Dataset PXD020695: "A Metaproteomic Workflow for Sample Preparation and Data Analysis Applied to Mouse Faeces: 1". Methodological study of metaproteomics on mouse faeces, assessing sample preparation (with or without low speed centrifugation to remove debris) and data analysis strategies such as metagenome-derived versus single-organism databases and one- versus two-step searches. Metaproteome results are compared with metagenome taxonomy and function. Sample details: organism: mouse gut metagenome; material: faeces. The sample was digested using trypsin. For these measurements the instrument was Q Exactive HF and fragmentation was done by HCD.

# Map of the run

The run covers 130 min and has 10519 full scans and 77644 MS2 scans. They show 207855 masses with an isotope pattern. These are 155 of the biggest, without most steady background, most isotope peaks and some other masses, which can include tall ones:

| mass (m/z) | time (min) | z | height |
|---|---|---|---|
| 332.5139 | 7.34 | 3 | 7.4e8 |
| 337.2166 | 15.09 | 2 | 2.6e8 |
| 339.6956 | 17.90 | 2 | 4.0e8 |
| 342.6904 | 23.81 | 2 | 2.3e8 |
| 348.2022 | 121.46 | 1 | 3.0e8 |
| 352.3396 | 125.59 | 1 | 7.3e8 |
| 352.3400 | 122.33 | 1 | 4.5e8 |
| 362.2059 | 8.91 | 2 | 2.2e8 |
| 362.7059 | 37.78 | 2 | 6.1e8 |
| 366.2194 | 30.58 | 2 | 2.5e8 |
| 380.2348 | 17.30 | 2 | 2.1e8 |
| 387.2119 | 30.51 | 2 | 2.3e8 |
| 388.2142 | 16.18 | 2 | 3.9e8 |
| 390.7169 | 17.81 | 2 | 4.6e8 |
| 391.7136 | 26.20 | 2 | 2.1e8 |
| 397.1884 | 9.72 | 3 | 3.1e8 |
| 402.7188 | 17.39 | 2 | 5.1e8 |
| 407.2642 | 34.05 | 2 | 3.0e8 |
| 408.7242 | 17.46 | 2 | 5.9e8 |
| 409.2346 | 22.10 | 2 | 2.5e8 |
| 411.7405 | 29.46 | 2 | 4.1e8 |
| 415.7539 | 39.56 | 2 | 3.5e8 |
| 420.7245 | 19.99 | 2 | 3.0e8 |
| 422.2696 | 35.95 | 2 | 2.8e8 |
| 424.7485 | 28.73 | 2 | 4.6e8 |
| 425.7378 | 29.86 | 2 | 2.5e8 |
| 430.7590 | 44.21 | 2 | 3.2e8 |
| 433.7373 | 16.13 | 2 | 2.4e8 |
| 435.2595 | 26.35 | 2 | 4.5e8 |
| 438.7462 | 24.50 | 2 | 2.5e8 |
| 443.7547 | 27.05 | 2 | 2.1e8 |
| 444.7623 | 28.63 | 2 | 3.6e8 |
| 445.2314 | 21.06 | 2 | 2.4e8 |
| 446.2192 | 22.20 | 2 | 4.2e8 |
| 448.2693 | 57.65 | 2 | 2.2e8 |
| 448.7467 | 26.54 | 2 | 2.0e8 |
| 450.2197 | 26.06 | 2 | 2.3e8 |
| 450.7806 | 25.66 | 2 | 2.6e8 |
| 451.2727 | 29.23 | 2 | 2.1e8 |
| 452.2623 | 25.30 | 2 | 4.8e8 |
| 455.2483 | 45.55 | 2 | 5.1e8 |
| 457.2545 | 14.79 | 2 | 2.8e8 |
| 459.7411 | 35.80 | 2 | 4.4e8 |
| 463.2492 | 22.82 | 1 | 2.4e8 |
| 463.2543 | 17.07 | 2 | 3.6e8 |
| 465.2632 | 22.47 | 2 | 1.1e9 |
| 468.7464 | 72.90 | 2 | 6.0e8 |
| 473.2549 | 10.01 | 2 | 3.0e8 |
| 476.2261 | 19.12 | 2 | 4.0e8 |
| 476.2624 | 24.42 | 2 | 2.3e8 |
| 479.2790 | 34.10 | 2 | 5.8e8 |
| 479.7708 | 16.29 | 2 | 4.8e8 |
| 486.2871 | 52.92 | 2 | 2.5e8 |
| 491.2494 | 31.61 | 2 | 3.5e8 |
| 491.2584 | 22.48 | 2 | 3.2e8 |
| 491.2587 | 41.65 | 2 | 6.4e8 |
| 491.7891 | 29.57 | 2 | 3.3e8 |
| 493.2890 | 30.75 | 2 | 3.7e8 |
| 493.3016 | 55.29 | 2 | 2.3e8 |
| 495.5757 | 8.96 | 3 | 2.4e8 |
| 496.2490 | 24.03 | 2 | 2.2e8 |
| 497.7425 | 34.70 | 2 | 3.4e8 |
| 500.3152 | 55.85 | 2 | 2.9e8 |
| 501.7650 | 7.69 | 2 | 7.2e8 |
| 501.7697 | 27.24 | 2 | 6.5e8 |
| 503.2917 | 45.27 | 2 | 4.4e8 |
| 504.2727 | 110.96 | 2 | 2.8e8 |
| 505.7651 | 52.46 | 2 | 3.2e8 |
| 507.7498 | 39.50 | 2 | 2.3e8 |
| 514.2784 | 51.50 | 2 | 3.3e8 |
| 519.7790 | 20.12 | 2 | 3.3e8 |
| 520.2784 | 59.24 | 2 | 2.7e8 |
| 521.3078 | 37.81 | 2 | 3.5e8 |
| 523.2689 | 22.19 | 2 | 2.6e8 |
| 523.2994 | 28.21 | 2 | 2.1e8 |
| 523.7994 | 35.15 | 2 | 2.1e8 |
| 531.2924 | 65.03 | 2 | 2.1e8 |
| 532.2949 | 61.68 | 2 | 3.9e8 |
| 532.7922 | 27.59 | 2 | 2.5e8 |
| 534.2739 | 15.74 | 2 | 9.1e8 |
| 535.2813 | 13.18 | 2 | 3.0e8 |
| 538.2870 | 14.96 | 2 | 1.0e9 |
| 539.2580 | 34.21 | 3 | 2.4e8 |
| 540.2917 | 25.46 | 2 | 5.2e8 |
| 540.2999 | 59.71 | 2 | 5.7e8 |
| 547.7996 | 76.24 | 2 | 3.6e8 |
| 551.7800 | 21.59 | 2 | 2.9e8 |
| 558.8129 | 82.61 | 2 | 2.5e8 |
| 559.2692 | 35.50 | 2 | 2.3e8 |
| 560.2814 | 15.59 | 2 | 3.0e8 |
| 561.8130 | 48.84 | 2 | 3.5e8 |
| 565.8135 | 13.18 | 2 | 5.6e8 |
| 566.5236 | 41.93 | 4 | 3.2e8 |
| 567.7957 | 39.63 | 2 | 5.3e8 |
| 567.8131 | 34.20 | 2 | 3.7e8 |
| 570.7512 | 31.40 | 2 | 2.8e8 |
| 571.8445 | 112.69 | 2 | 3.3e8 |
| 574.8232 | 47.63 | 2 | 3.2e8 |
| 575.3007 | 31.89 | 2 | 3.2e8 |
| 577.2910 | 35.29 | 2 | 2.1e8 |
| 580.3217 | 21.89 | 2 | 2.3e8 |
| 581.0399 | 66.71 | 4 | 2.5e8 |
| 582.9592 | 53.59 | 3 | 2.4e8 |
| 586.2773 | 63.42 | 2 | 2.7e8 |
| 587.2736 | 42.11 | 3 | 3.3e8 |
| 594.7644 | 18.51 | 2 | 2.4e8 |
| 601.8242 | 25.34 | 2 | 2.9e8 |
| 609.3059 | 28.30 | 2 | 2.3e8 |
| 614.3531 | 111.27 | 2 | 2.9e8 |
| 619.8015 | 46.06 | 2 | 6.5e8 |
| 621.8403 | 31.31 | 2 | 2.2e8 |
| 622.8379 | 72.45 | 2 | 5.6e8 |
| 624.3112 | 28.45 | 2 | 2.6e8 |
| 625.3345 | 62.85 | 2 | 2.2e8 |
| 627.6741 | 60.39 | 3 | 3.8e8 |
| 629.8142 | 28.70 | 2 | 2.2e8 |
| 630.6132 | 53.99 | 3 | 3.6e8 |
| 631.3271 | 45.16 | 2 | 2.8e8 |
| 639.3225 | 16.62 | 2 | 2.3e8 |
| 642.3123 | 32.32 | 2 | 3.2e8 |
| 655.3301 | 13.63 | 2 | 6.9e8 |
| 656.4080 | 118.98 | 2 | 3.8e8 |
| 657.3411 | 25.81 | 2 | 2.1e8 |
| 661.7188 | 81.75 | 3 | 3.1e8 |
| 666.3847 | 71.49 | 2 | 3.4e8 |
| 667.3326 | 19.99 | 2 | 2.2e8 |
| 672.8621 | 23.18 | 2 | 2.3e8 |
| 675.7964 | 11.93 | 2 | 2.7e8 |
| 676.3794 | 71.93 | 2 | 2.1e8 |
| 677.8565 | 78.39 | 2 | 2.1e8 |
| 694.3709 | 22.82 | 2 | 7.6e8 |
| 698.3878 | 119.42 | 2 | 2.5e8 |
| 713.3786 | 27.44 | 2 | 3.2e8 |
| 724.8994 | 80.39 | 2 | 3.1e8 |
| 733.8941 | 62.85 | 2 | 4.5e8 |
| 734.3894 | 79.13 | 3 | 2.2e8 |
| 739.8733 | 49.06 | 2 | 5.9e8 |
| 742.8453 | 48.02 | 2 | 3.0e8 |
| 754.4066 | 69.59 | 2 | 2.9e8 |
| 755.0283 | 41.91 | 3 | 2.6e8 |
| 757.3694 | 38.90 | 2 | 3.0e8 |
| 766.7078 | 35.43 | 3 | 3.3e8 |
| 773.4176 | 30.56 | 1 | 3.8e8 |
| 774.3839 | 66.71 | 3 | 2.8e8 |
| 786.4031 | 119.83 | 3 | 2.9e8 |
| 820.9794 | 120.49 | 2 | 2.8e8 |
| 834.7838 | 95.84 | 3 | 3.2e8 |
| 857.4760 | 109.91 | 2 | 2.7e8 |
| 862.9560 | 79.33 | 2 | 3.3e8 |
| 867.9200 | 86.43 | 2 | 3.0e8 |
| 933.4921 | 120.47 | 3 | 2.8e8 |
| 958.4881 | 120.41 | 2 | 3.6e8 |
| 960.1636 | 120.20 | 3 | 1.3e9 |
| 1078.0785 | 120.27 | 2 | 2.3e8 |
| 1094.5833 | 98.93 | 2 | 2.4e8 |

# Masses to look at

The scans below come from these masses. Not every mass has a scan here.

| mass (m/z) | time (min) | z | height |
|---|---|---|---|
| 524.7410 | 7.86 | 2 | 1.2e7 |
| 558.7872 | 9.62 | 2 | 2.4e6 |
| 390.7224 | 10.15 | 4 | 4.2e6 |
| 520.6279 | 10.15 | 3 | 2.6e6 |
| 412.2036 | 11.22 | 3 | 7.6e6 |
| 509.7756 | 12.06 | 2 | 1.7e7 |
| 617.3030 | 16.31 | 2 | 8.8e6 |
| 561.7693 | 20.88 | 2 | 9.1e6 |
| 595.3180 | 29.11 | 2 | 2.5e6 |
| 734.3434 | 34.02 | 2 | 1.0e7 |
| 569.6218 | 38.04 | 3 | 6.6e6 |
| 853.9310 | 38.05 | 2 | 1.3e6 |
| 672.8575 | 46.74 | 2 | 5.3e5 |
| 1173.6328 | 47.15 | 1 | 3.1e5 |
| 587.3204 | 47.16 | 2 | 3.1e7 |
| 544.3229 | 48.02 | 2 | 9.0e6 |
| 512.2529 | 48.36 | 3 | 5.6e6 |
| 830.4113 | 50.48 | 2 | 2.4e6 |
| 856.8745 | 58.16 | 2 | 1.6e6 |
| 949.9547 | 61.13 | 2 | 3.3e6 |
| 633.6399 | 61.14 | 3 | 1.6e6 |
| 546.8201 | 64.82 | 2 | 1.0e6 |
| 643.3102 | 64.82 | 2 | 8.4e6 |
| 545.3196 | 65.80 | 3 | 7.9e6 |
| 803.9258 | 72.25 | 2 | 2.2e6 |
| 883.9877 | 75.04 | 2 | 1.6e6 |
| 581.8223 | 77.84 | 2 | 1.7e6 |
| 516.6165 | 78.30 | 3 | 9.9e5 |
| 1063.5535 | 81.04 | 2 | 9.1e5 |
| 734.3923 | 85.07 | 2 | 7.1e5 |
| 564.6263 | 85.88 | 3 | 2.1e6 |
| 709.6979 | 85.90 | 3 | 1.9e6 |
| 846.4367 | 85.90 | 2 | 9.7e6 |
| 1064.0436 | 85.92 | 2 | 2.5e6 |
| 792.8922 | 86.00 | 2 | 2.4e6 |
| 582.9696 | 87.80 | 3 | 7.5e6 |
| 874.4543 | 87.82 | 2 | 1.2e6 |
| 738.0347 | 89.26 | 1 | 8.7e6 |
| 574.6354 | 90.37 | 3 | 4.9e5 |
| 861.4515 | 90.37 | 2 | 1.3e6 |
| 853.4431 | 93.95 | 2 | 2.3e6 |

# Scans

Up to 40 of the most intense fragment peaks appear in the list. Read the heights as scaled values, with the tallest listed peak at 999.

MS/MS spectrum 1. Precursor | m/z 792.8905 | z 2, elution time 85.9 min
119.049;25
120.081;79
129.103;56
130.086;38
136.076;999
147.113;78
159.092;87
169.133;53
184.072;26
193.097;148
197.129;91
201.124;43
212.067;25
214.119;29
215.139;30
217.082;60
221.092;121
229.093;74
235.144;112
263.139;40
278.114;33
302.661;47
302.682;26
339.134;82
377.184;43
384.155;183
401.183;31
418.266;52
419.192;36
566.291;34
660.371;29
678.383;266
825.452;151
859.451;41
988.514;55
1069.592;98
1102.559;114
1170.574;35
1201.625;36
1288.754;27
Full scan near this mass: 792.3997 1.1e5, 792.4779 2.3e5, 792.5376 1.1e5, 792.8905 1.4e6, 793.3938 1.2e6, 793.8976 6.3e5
Proposed sequence: GYYVNYFPYGTIK
Estimated confidence: 0.99
Matched peaks:
mz,ion
120.081,immonium F
129.103,y1-H2O
130.086,y1-NH3
136.076,immonium Y
147.113,y1
193.097,a2
197.129,internal TI-H2O
214.119,internal VN
215.139,internal TI
221.092,b2
235.144,internal YV-CO
263.139,internal YV
278.114,internal NY
377.184,internal YVN
384.155,b3
418.266,y4
419.192,internal PYGT
660.371,y6-H2O
678.383,y6
825.452,y7
988.514,y8
1102.559,y9
1201.625,y10

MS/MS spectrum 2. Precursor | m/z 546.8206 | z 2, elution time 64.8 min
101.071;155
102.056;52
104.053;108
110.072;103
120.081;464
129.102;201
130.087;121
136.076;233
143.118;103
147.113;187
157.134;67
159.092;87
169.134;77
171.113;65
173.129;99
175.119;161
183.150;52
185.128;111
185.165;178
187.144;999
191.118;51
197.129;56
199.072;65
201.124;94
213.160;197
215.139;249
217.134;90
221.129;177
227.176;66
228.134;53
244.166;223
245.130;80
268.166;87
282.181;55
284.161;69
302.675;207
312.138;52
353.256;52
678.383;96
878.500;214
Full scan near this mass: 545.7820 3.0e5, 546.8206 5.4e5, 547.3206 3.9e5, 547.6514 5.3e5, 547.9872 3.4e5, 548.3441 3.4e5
Proposed sequence: TLSLGYTLPK
Estimated confidence: 0.80
Matched peaks:
mz,ion
129.102,y1-H2O
130.087,y1-NH3
136.076,immonium Y
143.118,internal LG-CO
147.113,y1
171.113,internal LG
173.129,internal LS-CO
187.144,a2
197.129,b2-H2O
201.124,internal LS
215.139,b2
244.166,y2
284.161,b3-H2O
678.383,y6
878.500,y8

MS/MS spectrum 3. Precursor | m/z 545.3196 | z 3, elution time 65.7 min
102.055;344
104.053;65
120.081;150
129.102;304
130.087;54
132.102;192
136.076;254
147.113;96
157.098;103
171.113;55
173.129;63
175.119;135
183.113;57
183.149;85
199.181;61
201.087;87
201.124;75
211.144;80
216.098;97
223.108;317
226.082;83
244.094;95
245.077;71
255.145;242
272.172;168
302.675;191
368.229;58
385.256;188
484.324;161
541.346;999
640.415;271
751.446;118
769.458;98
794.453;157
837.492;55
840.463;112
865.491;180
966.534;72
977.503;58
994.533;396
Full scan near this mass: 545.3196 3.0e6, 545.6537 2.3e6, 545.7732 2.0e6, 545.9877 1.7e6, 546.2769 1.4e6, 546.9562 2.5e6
Proposed sequence: NEIRPLAAEVGVLPR
Estimated confidence: 0.99
Matched peaks:
mz,ion
102.055,immonium E
129.102,internal VG-CO
157.098,internal VG
175.119,y1
183.149,internal PL-CO
201.087,internal AE
211.144,internal PL
216.098,a2
226.082,b2-H2O
244.094,b2
255.145,y2-NH3
272.172,y2
368.229,y3-NH3
385.256,y3
484.324,y4
541.346,y5
640.415,y6
751.446,y7-H2O
769.458,y7
794.453,b7
837.492,a8
865.491,b8
966.534,a9
977.503,b9-NH3
994.533,b9

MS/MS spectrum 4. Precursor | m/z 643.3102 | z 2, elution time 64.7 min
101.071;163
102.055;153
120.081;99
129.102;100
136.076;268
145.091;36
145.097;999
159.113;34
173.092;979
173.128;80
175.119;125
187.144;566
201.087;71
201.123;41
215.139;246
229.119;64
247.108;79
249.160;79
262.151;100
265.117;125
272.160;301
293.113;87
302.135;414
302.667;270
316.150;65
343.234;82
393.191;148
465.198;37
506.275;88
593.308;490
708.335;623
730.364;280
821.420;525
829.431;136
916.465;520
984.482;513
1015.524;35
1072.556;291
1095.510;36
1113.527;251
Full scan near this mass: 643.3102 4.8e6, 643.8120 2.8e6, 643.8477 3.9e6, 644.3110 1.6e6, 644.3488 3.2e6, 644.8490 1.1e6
Proposed sequence: TAEYLDSIMSR
Estimated confidence: 0.99
Matched peaks:
mz,ion
102.055,immonium E
136.076,immonium Y
145.097,a2
173.092,b2
173.128,internal SI-CO
175.119,y1
201.087,internal AE
201.123,internal SI
229.119,internal LD
262.151,y2
265.117,internal EY-CO
293.113,internal EY
302.135,b3
316.150,internal LDS
393.191,y3
465.198,b4
506.275,y4
593.308,y5
708.335,y6
821.420,y7
984.482,y8
1095.510,y9-H2O
1113.527,y9

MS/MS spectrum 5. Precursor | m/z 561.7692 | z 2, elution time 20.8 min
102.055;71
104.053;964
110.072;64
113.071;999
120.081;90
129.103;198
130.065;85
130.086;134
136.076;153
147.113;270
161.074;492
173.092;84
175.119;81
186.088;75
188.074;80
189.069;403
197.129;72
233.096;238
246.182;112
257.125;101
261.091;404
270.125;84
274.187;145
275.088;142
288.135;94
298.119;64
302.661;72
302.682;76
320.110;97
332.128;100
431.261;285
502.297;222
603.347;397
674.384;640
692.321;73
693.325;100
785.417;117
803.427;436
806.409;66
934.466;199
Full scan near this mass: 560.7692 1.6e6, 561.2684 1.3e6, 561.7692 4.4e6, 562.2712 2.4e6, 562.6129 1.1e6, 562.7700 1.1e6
Proposed sequence: GMMEATAGQVK
Estimated confidence: 0.99
Matched peaks:
mz,ion
102.055,immonium E
104.053,immonium M
129.103,y1-H2O
130.086,y1-NH3
147.113,y1
161.074,a2
173.092,internal AT
186.088,internal GQ
189.069,b2
233.096,internal ME-CO
246.182,y2
257.125,internal AGQ
261.091,internal ME
320.110,b3
332.128,internal MEA
431.261,y4
502.297,y5
603.347,y6
674.384,y7
785.417,y8-H2O
803.427,y8
934.466,y9

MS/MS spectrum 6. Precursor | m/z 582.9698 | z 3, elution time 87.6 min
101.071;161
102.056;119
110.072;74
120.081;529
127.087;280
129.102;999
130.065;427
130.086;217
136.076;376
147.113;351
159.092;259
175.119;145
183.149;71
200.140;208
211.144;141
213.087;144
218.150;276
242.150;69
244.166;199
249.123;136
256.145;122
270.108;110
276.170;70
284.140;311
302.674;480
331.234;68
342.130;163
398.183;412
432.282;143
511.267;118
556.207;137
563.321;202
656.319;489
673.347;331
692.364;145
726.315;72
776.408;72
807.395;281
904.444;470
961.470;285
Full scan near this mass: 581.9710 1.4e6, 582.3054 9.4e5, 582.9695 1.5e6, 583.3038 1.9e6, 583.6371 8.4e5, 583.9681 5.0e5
Proposed sequence: KFPWNIGPDEMTIAK
Estimated confidence: 0.99
Matched peaks:
mz,ion
102.056,immonium E
120.081,immonium F
129.102,y1-H2O
130.086,y1-NH3
147.113,y1
159.092,immonium W
200.140,y2-H2O
213.087,internal PD
218.150,y2
256.145,internal PW-CO
270.108,internal GPD
276.170,b2
284.140,internal PW
331.234,y3
342.130,internal PDE
398.183,internal PWN
432.282,y4
511.267,internal PWNI
563.321,y5
656.319,b5-NH3
673.347,b5
692.364,y6
807.395,y7
904.444,y8
961.470,y9

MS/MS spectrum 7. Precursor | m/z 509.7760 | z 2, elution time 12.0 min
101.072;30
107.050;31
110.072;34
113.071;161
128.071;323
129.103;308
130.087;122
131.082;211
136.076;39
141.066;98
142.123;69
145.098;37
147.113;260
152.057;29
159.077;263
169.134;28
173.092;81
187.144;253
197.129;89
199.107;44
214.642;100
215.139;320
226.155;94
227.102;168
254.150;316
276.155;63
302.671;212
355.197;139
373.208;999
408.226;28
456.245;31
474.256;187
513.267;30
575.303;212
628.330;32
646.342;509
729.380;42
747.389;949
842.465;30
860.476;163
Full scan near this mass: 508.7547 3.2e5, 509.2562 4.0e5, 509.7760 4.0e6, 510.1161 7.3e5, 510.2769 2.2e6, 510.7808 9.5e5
Proposed sequence: GTITATTPEK
Estimated confidence: 0.99
Matched peaks:
mz,ion
129.103,y1-H2O
130.087,y1-NH3
131.082,a2
141.066,b2-H2O
145.098,internal TA-CO
147.113,y1
159.077,b2
173.092,internal TA
187.144,internal TI-CO
197.129,internal TI-H2O
199.107,internal TP
215.139,internal TI
227.102,internal PE
254.150,b3-H2O
276.155,y2
355.197,b4-H2O
373.208,b4
456.245,y4-H2O
474.256,y4
575.303,y5
628.330,b7-H2O
646.342,b7
729.380,y7-H2O
747.389,y7
842.465,y8-H2O
860.476,y8

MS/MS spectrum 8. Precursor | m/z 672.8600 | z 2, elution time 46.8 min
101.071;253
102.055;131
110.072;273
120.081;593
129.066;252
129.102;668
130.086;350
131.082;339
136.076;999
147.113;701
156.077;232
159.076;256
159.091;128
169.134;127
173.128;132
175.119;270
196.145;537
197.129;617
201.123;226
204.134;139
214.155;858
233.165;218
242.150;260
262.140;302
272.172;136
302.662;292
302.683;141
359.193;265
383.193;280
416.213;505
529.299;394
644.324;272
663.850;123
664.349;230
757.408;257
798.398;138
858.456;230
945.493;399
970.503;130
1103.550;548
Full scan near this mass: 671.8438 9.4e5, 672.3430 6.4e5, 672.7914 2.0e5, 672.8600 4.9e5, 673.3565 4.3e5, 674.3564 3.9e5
Proposed sequence: QIGTSTLDLGPDK
Estimated confidence: 0.90
Matched peaks:
mz,ion
101.071,a1
129.102,y1-H2O
130.086,y1-NH3
131.082,internal GT-CO
147.113,y1
159.076,internal GT
214.155,a2
242.150,b2
262.140,y2
359.193,y3
383.193,b4-NH3
416.213,y4
529.299,y5
644.324,y6
663.850,precursor-H2O^2
757.408,y7
798.398,b8-H2O
858.456,y8
945.493,y9
1103.550,y11

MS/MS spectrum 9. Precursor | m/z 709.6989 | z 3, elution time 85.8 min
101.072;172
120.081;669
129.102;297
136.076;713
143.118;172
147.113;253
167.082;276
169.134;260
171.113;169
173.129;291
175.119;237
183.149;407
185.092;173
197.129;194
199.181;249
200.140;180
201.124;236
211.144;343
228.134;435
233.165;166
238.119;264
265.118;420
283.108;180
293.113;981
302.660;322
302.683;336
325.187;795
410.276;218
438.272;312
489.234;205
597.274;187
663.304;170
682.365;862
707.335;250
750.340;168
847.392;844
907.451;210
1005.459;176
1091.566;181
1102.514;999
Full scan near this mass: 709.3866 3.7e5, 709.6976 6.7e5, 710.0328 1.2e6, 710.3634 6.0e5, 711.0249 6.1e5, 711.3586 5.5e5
Proposed sequence: YEVPVPLNIPSAPSSTNEGR
Estimated confidence: 0.90
Matched peaks:
mz,ion
136.076,immonium Y
175.119,y1
238.119,y4^2
265.118,a2
293.113,b2
325.187,internal PLN
438.272,internal PLNI
489.234,b4
663.304,y6
750.340,y7
847.392,y8
1005.459,y10
1102.514,y11

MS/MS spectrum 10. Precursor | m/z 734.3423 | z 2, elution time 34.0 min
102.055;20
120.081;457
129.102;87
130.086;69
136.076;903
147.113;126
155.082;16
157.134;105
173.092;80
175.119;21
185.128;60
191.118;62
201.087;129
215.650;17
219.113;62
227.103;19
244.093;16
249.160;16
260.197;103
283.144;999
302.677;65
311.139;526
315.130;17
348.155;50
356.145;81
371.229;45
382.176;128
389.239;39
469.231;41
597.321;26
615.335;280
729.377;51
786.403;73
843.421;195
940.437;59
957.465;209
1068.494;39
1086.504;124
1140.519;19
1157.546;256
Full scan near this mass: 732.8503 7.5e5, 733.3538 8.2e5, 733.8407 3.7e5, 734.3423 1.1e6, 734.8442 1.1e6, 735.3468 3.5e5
Proposed sequence: YFAENGGNPEELK
Estimated confidence: 0.99
Matched peaks:
mz,ion
102.055,immonium E
120.081,immonium F
129.102,y1-H2O
130.086,y1-NH3
136.076,immonium Y
147.113,y1
173.092,internal AE-CO
191.118,internal FA-CO
201.087,internal AE
219.113,internal FA
227.103,internal PE
244.093,internal EN
260.197,y2
283.144,a2
311.139,b2
315.130,internal AEN
348.155,internal FAE
356.145,internal PEE
371.229,y3-H2O
382.176,b3
389.239,y3
469.231,internal PEEL
597.321,y5-H2O
615.335,y5
729.377,y6
786.403,y7
843.421,y8
940.437,y9-NH3
957.465,y9
1068.494,y10-H2O
1086.504,y10
1140.519,y11-NH3
1157.546,y11

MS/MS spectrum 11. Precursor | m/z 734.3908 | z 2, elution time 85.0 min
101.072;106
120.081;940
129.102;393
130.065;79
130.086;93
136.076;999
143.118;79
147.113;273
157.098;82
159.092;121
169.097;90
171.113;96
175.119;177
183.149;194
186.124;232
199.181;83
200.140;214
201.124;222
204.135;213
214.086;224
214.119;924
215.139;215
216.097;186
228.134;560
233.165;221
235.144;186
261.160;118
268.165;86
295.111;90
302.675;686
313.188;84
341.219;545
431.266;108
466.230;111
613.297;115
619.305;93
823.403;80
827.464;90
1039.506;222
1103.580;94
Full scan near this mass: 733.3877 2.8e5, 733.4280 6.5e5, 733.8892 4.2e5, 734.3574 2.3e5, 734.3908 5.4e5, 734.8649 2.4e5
Proposed sequence: unassigned

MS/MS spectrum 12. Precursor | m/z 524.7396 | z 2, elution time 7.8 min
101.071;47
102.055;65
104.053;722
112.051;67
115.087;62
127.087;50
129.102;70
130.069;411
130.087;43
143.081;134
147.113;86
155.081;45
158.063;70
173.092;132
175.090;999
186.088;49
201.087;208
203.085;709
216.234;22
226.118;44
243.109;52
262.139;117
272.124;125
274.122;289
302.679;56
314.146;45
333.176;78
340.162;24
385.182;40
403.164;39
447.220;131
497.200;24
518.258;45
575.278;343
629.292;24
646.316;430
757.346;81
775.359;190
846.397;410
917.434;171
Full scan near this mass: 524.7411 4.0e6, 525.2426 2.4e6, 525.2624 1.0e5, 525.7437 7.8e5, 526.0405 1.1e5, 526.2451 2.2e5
Proposed sequence: MAAEAGANADK
Estimated confidence: 0.99
Matched peaks:
mz,ion
102.055,immonium E
104.053,immonium M
115.087,internal AA-CO
129.102,y1-H2O
130.087,y1-NH3
143.081,internal AA
147.113,y1
173.092,internal AE-CO
175.090,a2
186.088,internal AN
201.087,internal AE
203.085,b2
243.109,internal GAN
262.139,y2
272.124,internal AAE
274.122,b3
314.146,internal AGAN
333.176,y3
403.164,b4
447.220,y4
518.258,y5
575.278,y6
629.292,y7-NH3
646.316,y7
757.346,y8-H2O
775.359,y8
846.397,y9
917.434,y10

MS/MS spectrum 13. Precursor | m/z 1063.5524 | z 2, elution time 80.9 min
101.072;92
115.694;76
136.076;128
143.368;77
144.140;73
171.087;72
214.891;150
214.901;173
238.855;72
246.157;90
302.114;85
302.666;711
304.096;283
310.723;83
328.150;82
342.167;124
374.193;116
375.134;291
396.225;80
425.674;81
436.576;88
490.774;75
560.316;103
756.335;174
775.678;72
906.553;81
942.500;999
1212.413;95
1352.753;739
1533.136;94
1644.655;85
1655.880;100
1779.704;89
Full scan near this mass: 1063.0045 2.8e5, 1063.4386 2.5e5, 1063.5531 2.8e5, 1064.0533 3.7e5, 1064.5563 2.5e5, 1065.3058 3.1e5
Proposed sequence: GMDAIATGAPISVPVGENTLGR
Estimated confidence: 0.60
Matched peaks:
mz,ion
304.096,b3
375.134,b4
560.316,y5
942.500,y9

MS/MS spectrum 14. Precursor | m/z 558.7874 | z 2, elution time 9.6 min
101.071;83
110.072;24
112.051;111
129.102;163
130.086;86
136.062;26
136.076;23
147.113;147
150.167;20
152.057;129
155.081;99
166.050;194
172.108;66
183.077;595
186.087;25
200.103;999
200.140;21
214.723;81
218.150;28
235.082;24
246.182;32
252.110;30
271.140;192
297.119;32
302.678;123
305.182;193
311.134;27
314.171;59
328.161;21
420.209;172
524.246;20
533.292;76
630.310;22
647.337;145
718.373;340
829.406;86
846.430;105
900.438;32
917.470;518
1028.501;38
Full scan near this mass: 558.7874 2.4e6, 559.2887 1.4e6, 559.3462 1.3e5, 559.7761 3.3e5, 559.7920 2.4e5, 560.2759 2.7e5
Proposed sequence: AQAQANLDSAK
Estimated confidence: 0.99
Matched peaks:
mz,ion
101.071,immonium Q
129.102,y1-H2O
130.086,y1-NH3
147.113,y1
172.108,a2
183.077,b2-NH3
186.087,internal AN
200.103,b2
200.140,y2-H2O
218.150,y2
271.140,b3
305.182,y3
328.161,internal QAQ
420.209,y4
533.292,y5
630.310,y6-NH3
647.337,y6
718.373,y7
829.406,y8-NH3
846.430,y8
900.438,y9-NH3
917.470,y9
1028.501,y10-NH3

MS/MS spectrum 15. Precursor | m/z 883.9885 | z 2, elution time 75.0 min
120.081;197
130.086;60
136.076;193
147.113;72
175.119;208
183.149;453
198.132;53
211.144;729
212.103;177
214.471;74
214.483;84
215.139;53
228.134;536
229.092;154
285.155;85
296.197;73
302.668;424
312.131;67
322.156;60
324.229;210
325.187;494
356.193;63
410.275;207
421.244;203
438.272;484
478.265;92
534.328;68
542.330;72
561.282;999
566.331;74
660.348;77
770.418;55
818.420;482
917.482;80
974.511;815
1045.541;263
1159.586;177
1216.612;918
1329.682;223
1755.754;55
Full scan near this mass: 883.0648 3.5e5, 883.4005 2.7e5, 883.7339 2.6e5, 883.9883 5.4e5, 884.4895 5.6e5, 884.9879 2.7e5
Proposed sequence: INPLIGNAGVSAVPMSAR
Estimated confidence: 0.99
Matched peaks:
mz,ion
175.119,y1
183.149,internal PL-CO
211.144,internal PL
212.103,internal NP
228.134,b2
285.155,internal IGN
324.229,internal PLI
325.187,b3
356.193,internal IGNA
410.275,a4
421.244,b4-NH3
438.272,b4
534.328,b5-NH3
561.282,y5
566.331,internal PLIGNA
660.348,y6
770.418,y16^2
818.420,y8
917.482,y9
974.511,y10
1045.541,y11
1159.586,y12
1216.612,y13

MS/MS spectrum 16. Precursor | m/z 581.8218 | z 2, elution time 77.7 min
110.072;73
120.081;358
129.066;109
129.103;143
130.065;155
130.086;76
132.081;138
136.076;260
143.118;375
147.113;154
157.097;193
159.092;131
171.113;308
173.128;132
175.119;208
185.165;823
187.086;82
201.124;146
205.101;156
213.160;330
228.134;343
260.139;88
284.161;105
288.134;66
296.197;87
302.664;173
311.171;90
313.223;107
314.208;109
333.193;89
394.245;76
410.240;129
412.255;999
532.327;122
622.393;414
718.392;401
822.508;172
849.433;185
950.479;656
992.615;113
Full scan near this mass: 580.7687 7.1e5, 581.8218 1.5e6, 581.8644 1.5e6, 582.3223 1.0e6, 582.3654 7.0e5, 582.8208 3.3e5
Proposed sequence: IVTMGEIMLR
Estimated confidence: 0.99
Matched peaks:
mz,ion
175.119,y1
185.165,a2
213.160,b2
296.197,b3-H2O
314.208,b3
532.327,y4
718.392,y6
849.433,y7
950.479,y8

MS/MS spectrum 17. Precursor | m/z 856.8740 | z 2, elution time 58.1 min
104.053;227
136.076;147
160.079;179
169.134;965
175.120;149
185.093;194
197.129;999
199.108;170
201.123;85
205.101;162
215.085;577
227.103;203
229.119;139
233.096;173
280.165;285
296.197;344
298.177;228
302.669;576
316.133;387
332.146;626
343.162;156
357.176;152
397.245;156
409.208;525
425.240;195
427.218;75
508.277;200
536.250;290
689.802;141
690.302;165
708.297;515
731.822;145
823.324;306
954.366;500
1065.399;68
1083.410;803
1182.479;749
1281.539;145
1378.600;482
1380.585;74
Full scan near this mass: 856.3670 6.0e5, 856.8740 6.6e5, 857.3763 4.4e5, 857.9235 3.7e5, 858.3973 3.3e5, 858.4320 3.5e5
Proposed sequence: unknown

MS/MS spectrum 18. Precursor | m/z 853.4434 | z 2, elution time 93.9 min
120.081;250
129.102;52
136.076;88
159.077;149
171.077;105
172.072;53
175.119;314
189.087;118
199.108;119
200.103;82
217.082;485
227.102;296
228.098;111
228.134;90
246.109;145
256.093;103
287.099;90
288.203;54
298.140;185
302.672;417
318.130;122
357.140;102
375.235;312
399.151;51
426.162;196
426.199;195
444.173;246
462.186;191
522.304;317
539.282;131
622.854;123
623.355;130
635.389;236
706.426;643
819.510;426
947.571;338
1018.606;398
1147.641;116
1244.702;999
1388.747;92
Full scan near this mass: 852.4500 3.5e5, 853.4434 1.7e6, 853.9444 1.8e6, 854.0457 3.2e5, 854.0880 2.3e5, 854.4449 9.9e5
Proposed sequence: TDTGSPEAQIALFSVR[Methyl]
Estimated confidence: 0.40
Matched peaks:
mz,ion
120.081,immonium F
159.077,internal TG
189.087,a2
199.108,internal PE-CO
200.103,internal AQ
217.082,b2
227.102,internal PE
228.098,internal TGS-H2O
246.109,internal TGS
288.203,y2
298.140,internal PEA
318.130,b3
357.140,b4-H2O
375.235,y3
426.199,internal PEAQ
444.173,b5-H2O
462.186,b5
522.304,y4
539.282,internal PEAQI
622.854,y11^2
623.355,y11^2+i
635.389,y5
706.426,y6
819.510,y7
947.571,y8
1018.606,y9
1147.641,y10
1244.702,y11
1388.747,y13

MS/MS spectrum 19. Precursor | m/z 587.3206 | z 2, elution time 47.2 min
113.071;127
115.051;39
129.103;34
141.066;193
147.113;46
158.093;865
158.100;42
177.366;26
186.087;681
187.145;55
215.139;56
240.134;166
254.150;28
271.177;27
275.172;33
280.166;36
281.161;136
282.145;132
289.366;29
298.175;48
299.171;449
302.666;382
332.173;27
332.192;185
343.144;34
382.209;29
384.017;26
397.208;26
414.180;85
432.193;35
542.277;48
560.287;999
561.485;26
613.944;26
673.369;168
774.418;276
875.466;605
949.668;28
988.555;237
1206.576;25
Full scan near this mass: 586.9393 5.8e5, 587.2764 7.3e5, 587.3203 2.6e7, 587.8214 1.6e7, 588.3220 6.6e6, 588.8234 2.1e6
Proposed sequence: NALTTLPMGGAK
Estimated confidence: 0.99
Matched peaks:
mz,ion
115.051,internal GG
129.103,y1-H2O
147.113,y1
158.093,a2
186.087,b2
187.145,internal LT-CO
215.139,internal LT
271.177,a3
275.172,y3
281.161,b3-H2O
282.145,b3-NH3
299.171,b3
332.192,y4
343.144,internal PMGG
382.209,b4-H2O
414.180,internal PMGGA
560.287,y6
673.369,y7
774.418,y8
875.466,y9
988.555,y10

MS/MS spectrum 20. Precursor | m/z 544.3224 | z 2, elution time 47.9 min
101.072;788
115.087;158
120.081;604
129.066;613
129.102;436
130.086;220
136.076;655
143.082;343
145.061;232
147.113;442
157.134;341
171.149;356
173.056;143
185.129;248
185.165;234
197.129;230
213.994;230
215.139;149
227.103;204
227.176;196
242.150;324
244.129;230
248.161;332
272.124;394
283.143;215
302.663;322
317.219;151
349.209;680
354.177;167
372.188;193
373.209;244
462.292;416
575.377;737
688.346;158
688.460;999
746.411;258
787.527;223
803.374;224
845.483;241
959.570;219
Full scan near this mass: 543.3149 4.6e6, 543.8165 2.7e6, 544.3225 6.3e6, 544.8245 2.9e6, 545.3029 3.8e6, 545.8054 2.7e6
Proposed sequence: GAN[Deamidated]GVILITTK
Estimated confidence: 0.99
Matched peaks:
mz,ion
101.072,a2
129.066,b2
129.102,y1-H2O
130.086,y1-NH3
145.061,internal N[Deamidated]G-CO
147.113,y1
173.056,internal N[Deamidated]G
197.129,internal IT-H2O
215.139,internal IT
227.176,internal IL
248.161,y2
272.124,internal N[Deamidated]GV
349.209,y3
462.292,y4
575.377,y5
688.460,y6
787.527,y7
959.570,y9

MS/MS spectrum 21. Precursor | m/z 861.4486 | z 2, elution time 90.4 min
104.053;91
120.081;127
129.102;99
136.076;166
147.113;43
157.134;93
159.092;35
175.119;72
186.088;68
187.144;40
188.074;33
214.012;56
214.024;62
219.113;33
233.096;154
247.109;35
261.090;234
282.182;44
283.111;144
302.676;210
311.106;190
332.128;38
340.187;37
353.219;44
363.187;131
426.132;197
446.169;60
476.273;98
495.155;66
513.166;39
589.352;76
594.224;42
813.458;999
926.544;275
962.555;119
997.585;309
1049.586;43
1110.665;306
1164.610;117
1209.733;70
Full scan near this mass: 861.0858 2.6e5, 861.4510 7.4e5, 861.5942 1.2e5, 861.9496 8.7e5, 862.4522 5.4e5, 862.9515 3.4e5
Proposed sequence: M[Oxidation]YDSVLALPGALQATR
Estimated confidence: 0.99
Matched peaks:
mz,ion
104.053,immonium M
136.076,immonium Y
175.119,y1
247.109,b2-CH4SO
282.182,internal ALP
283.111,a2
311.106,b2
426.132,b3
495.155,b4-H2O
513.166,b4
594.224,b5-H2O
813.458,y8
926.544,y9
997.585,y10
1110.665,y11
1209.733,y12

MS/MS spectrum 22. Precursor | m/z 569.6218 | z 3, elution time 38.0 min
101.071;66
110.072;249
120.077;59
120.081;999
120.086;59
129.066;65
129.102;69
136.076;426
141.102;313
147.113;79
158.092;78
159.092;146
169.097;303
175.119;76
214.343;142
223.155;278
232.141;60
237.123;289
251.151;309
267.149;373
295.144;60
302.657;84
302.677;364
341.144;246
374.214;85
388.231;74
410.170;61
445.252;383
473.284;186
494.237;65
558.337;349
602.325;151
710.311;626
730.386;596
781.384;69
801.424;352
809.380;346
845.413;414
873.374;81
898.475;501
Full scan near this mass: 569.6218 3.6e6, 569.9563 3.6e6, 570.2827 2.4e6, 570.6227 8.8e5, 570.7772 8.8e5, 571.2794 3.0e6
Proposed sequence: [Gln->pyro-Glu]-QIGPDTDVPAGDIGVGGR
Estimated confidence: 0.90
Matched peaks:
mz,ion
101.071,immonium Q
158.092,y1-NH3
175.119,y1
232.141,y2
341.144,internal PAGD
388.231,y4
445.252,y5
558.337,y6
730.386,y8
801.424,y9
898.475,y10

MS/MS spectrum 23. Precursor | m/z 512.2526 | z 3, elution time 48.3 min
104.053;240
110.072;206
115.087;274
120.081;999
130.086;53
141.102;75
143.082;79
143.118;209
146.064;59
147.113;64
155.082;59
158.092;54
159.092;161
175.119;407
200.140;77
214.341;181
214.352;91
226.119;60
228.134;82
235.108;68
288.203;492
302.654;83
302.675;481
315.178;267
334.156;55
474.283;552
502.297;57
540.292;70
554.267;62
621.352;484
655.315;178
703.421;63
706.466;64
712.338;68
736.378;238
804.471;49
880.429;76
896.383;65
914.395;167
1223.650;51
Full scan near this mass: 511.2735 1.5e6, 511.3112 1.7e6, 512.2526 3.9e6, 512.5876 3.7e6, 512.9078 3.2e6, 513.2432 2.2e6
Proposed sequence: TGQPGVDGSN[Deamidated]FWIR
Estimated confidence: 0.99
Matched peaks:
mz,ion
120.081,immonium F
155.082,internal PG
158.092,y1-NH3
159.092,immonium W
175.119,y1
226.119,internal QP
288.203,y2
334.156,internal FW
474.283,y3
621.352,y4
736.378,y5
880.429,y7
896.383,b10-H2O
914.395,b10

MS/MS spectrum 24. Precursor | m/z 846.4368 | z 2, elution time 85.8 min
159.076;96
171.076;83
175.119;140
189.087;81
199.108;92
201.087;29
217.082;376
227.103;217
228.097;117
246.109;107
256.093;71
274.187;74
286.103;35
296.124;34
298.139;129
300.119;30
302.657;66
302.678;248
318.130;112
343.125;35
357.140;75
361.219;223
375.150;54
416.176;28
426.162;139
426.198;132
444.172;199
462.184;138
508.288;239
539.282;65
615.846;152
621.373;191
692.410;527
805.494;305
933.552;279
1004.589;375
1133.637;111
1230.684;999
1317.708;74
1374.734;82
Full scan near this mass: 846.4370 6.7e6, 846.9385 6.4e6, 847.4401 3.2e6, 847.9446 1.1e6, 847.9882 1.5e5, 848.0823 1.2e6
Proposed sequence: TDTGSPEAQIALFSVR
Estimated confidence: 0.99
Matched peaks:
mz,ion
159.076,internal TG
175.119,y1
189.087,a2
199.108,internal PE-CO
201.087,internal EA
217.082,b2
227.103,internal PE
228.097,internal TGS-H2O
246.109,internal TGS
274.187,y2
298.139,internal PEA
300.119,b3-H2O
318.130,b3
357.140,b4-H2O
361.219,y3
375.150,b4
426.198,internal PEAQ
444.172,b5-H2O
462.184,b5
508.288,y4
539.282,internal PEAQI
615.846,y11^2
621.373,y5
692.410,y6
805.494,y7
933.552,y8
1004.589,y9
1133.637,y10
1230.684,y11
1317.708,y12
1374.734,y13

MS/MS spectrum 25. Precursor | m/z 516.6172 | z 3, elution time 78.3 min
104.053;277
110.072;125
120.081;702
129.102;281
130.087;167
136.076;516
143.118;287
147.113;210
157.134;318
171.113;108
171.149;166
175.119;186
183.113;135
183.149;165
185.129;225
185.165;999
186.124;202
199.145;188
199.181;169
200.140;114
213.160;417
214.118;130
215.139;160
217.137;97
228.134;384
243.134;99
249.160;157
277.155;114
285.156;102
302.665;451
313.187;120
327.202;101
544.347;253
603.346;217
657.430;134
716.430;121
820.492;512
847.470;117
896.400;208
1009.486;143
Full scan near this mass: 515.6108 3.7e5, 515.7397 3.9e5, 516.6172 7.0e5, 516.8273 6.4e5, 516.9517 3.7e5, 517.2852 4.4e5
Proposed sequence: LNVVILDFDDEKK
Estimated confidence: 0.90
Matched peaks:
mz,ion
120.081,immonium F
129.102,y1-H2O
130.087,y1-NH3
147.113,y1
200.140,a2
228.134,b2
313.187,internal NVV
327.202,b3
896.400,y7
1009.486,y8

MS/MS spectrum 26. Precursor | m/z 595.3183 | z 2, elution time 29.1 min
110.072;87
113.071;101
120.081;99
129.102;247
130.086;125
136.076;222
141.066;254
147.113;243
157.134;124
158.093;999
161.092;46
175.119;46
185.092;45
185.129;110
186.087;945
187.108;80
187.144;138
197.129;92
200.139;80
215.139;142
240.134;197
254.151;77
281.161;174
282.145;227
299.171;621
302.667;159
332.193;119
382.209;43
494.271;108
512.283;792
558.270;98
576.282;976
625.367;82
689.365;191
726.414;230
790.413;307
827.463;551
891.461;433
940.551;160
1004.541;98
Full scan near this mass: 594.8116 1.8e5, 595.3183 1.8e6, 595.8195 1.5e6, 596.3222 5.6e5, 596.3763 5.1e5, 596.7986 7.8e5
Relative to scan 19, this peptide measures about 16.00 Da heavier. Recurring here: that scan's b2, b3, y1 and y4. Shifted by that mass: that scan's y6 to 576.282, y7 to 689.365, y8 to 790.413, y9 to 891.461, y10 to 1004.541.
Proposed sequence: NALTTLPM[Oxidation]GGAK
Estimated confidence: 0.98
Matched peaks:
mz,ion
129.102,y1-H2O
130.086,y1-NH3
147.113,y1
157.134,internal AL-CO
158.093,a2
185.129,internal AL
186.087,b2
187.144,internal LT-CO
197.129,internal LT-H2O
200.139,y2-H2O
215.139,internal LT
281.161,b3-H2O
282.145,b3-NH3
299.171,b3
332.193,y4
382.209,b4-H2O
512.283,y6-CH4SO
576.282,y6
625.367,y7-CH4SO
689.365,y7
726.414,y8-CH4SO
790.413,y8
827.463,y9-CH4SO
891.461,y9
940.551,y10-CH4SO
1004.541,y10

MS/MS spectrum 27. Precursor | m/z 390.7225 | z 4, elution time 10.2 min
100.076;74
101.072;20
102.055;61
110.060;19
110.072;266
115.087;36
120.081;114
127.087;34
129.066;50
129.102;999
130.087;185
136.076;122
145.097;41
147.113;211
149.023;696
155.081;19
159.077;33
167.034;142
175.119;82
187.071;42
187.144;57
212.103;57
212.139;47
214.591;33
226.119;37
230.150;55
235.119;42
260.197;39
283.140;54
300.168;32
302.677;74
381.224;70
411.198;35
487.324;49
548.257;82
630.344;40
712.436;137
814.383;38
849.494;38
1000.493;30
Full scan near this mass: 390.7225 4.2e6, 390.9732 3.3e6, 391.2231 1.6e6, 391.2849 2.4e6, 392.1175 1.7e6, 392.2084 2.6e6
Proposed sequence: ATKPNAQHPQGGLIK
Estimated confidence: 0.99
Matched peaks:
mz,ion
101.072,immonium Q
110.072,immonium H
129.102,y1-H2O
130.087,y1-NH3
145.097,a2
147.113,y1
155.081,b2-H2O
187.144,y3^2
260.197,y2
283.140,internal PNA
411.198,internal PNAQ
487.324,y5
548.257,internal PNAQH
630.344,y12^2
712.436,y7
849.494,y8

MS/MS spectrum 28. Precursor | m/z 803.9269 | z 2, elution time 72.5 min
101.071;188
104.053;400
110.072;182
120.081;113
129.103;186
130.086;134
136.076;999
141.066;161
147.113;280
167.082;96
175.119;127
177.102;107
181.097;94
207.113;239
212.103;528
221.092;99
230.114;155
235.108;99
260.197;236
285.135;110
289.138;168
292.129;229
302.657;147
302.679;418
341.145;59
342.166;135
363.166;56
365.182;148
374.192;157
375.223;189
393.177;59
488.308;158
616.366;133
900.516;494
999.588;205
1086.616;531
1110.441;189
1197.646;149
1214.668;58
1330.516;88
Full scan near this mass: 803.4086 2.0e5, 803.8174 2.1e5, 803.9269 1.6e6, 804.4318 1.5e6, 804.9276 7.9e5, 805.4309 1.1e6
Proposed sequence: GTAYQSVGNLQLDLK
Estimated confidence: 0.99
Matched peaks:
mz,ion
101.071,immonium Q
129.103,y1-H2O
130.086,y1-NH3
136.076,immonium Y
141.066,b2-H2O
147.113,y1
207.113,internal AY-CO
212.103,b3-H2O
230.114,b3
235.108,internal AY
260.197,y2
292.129,internal YQ
363.166,internal AYQ
365.182,a4
375.223,y3
393.177,b4
488.308,y4
616.366,y5
900.516,y8
999.588,y9
1086.616,y10
1197.646,y11-NH3
1214.668,y11

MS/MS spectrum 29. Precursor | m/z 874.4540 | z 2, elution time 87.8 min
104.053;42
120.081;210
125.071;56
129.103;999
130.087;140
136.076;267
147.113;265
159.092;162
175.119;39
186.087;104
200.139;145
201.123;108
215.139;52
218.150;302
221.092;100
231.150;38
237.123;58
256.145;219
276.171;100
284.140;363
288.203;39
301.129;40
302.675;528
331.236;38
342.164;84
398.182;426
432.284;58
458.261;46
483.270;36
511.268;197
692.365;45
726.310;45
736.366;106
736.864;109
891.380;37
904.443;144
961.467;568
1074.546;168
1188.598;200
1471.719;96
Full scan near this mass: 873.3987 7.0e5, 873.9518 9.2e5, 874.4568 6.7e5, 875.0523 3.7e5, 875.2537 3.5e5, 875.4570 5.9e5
Proposed sequence: KFPWNIGPDEMTIAK with an M+1 precursor
Estimated confidence: 0.99
Matched peaks:
mz,ion
104.053,immonium M
120.081,immonium F
129.103,y1-H2O
130.087,y1-NH3
147.113,y1
159.092,immonium W
200.139,y2-H2O
201.123,y2-NH3
215.139,internal TI
218.150,y2
256.145,internal PW-CO
276.171,b2
284.140,internal PW
301.129,internal WN
331.236,y3
398.182,internal PWN
432.284,y4
511.268,internal PWNI
692.365,y6
736.366,y13^2
736.864,y13^2+i
904.443,y8
961.467,y9
1074.546,y10
1188.598,y11
1471.719,y13

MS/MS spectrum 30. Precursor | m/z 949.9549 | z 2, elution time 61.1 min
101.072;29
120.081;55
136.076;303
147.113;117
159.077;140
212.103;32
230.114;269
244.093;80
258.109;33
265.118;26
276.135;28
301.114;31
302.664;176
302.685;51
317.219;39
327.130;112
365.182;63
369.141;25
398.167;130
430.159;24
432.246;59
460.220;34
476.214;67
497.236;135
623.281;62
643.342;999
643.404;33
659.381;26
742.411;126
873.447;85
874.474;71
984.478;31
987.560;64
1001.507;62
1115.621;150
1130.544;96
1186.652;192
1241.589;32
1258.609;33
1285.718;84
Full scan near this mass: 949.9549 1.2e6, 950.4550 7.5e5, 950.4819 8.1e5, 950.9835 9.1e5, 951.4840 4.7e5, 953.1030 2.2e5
Proposed sequence: TGAYTFQEQMVPNDAVK
Estimated confidence: 0.99
Matched peaks:
mz,ion
101.072,immonium Q
120.081,immonium F
136.076,immonium Y
147.113,y1
159.077,b2
212.103,b3-H2O
230.114,b3
258.109,internal QE
265.118,internal YT
276.135,internal FQ
301.114,internal NDA
317.219,y3
327.130,internal PND
398.167,internal PNDA
432.246,y4
476.214,b5-H2O
497.236,internal PNDAV
623.281,b6-H2O
643.342,y6
742.411,y7
873.447,y8
984.478,y9-NH3
1001.507,y9
1130.544,y10
1241.589,y11-NH3
1258.609,y11

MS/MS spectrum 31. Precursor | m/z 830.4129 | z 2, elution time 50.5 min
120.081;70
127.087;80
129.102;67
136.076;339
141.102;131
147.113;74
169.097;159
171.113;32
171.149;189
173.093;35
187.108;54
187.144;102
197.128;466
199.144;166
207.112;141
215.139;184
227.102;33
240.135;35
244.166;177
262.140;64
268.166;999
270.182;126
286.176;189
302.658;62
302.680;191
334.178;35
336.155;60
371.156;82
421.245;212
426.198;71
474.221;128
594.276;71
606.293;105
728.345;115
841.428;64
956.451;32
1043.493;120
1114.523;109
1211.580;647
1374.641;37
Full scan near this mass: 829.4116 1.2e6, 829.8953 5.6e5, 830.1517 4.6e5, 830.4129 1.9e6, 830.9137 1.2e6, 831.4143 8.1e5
Proposed sequence: LTAYPASDITETSYK
Estimated confidence: 0.99
Matched peaks:
mz,ion
129.102,y1-H2O
136.076,immonium Y
141.102,internal PA-CO
147.113,y1
169.097,internal PA
173.093,internal TA
187.144,a2
197.128,b2-H2O
215.139,b2
268.166,b3-H2O
286.176,b3
336.155,internal TAY
371.156,internal PASD
606.293,y11^2
728.345,y6
841.428,y7
956.451,y8
1043.493,y9
1114.523,y10
1211.580,y11
1374.641,y12

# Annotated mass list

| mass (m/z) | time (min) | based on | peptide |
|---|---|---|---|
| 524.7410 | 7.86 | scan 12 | MAAEAGANADK |
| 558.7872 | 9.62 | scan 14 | AQAQANLDSAK |
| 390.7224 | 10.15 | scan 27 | ATKPNAQHPQGGLIK |
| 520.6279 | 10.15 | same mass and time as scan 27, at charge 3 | ATKPNAQHPQGGLIK |
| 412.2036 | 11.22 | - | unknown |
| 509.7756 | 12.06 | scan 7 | GTITATTPEK |
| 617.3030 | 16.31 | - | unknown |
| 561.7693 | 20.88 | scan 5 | GMMEATAGQVK |
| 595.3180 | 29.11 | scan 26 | NALTTLPM[Oxidation]GGAK |
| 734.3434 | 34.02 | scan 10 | YFAENGGNPEELK |
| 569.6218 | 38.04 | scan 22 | [Gln->pyro-Glu]-QIGPDTDVPAGDIGVGGR |
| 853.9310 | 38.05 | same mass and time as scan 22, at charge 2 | [Gln->pyro-Glu]-QIGPDTDVPAGDIGVGGR |
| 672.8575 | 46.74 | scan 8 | QIGTSTLDLGPDK |
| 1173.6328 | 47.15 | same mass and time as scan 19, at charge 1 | NALTTLPMGGAK |
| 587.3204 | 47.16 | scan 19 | NALTTLPMGGAK |
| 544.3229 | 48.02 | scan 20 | GAN[Deamidated]GVILITTK |
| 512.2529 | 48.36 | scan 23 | TGQPGVDGSN[Deamidated]FWIR |
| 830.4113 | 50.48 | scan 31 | LTAYPASDITETSYK |
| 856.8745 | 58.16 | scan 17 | unknown |
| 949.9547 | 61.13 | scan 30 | TGAYTFQEQMVPNDAVK |
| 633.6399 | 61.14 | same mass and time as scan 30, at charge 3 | TGAYTFQEQMVPNDAVK |
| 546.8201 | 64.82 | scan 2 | TLSLGYTLPK (uncertain) |
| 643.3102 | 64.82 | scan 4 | TAEYLDSIMSR |
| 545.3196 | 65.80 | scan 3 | NEIRPLAAEVGVLPR |
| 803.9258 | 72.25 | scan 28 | GTAYQSVGNLQLDLK |
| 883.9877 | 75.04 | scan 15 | INPLIGNAGVSAVPMSAR |
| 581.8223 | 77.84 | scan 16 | IVTMGEIMLR |
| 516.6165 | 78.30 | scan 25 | LNVVILDFDDEKK |
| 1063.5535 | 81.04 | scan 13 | GMDAIATGAPISVPVGENTLGR (uncertain) |
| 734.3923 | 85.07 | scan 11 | unknown |
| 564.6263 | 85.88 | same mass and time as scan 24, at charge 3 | TDTGSPEAQIALFSVR |
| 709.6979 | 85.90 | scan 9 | YEVPVPLNIPSAPSSTNEGR |
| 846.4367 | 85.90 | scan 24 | TDTGSPEAQIALFSVR |
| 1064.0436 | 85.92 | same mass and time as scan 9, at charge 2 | YEVPVPLNIPSAPSSTNEGR |
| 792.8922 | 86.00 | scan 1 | GYYVNYFPYGTIK |
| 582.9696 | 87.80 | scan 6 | KFPWNIGPDEMTIAK |
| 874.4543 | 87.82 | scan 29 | KFPWNIGPDEMTIAK with an M+1 precursor |
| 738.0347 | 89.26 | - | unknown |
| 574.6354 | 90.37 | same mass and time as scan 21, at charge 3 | M[Oxidation]YDSVLALPGALQATR |
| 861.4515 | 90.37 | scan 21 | M[Oxidation]YDSVLALPGALQATR |
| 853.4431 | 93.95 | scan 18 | TDTGSPEAQIALFSVR[Methyl] (only a guess) |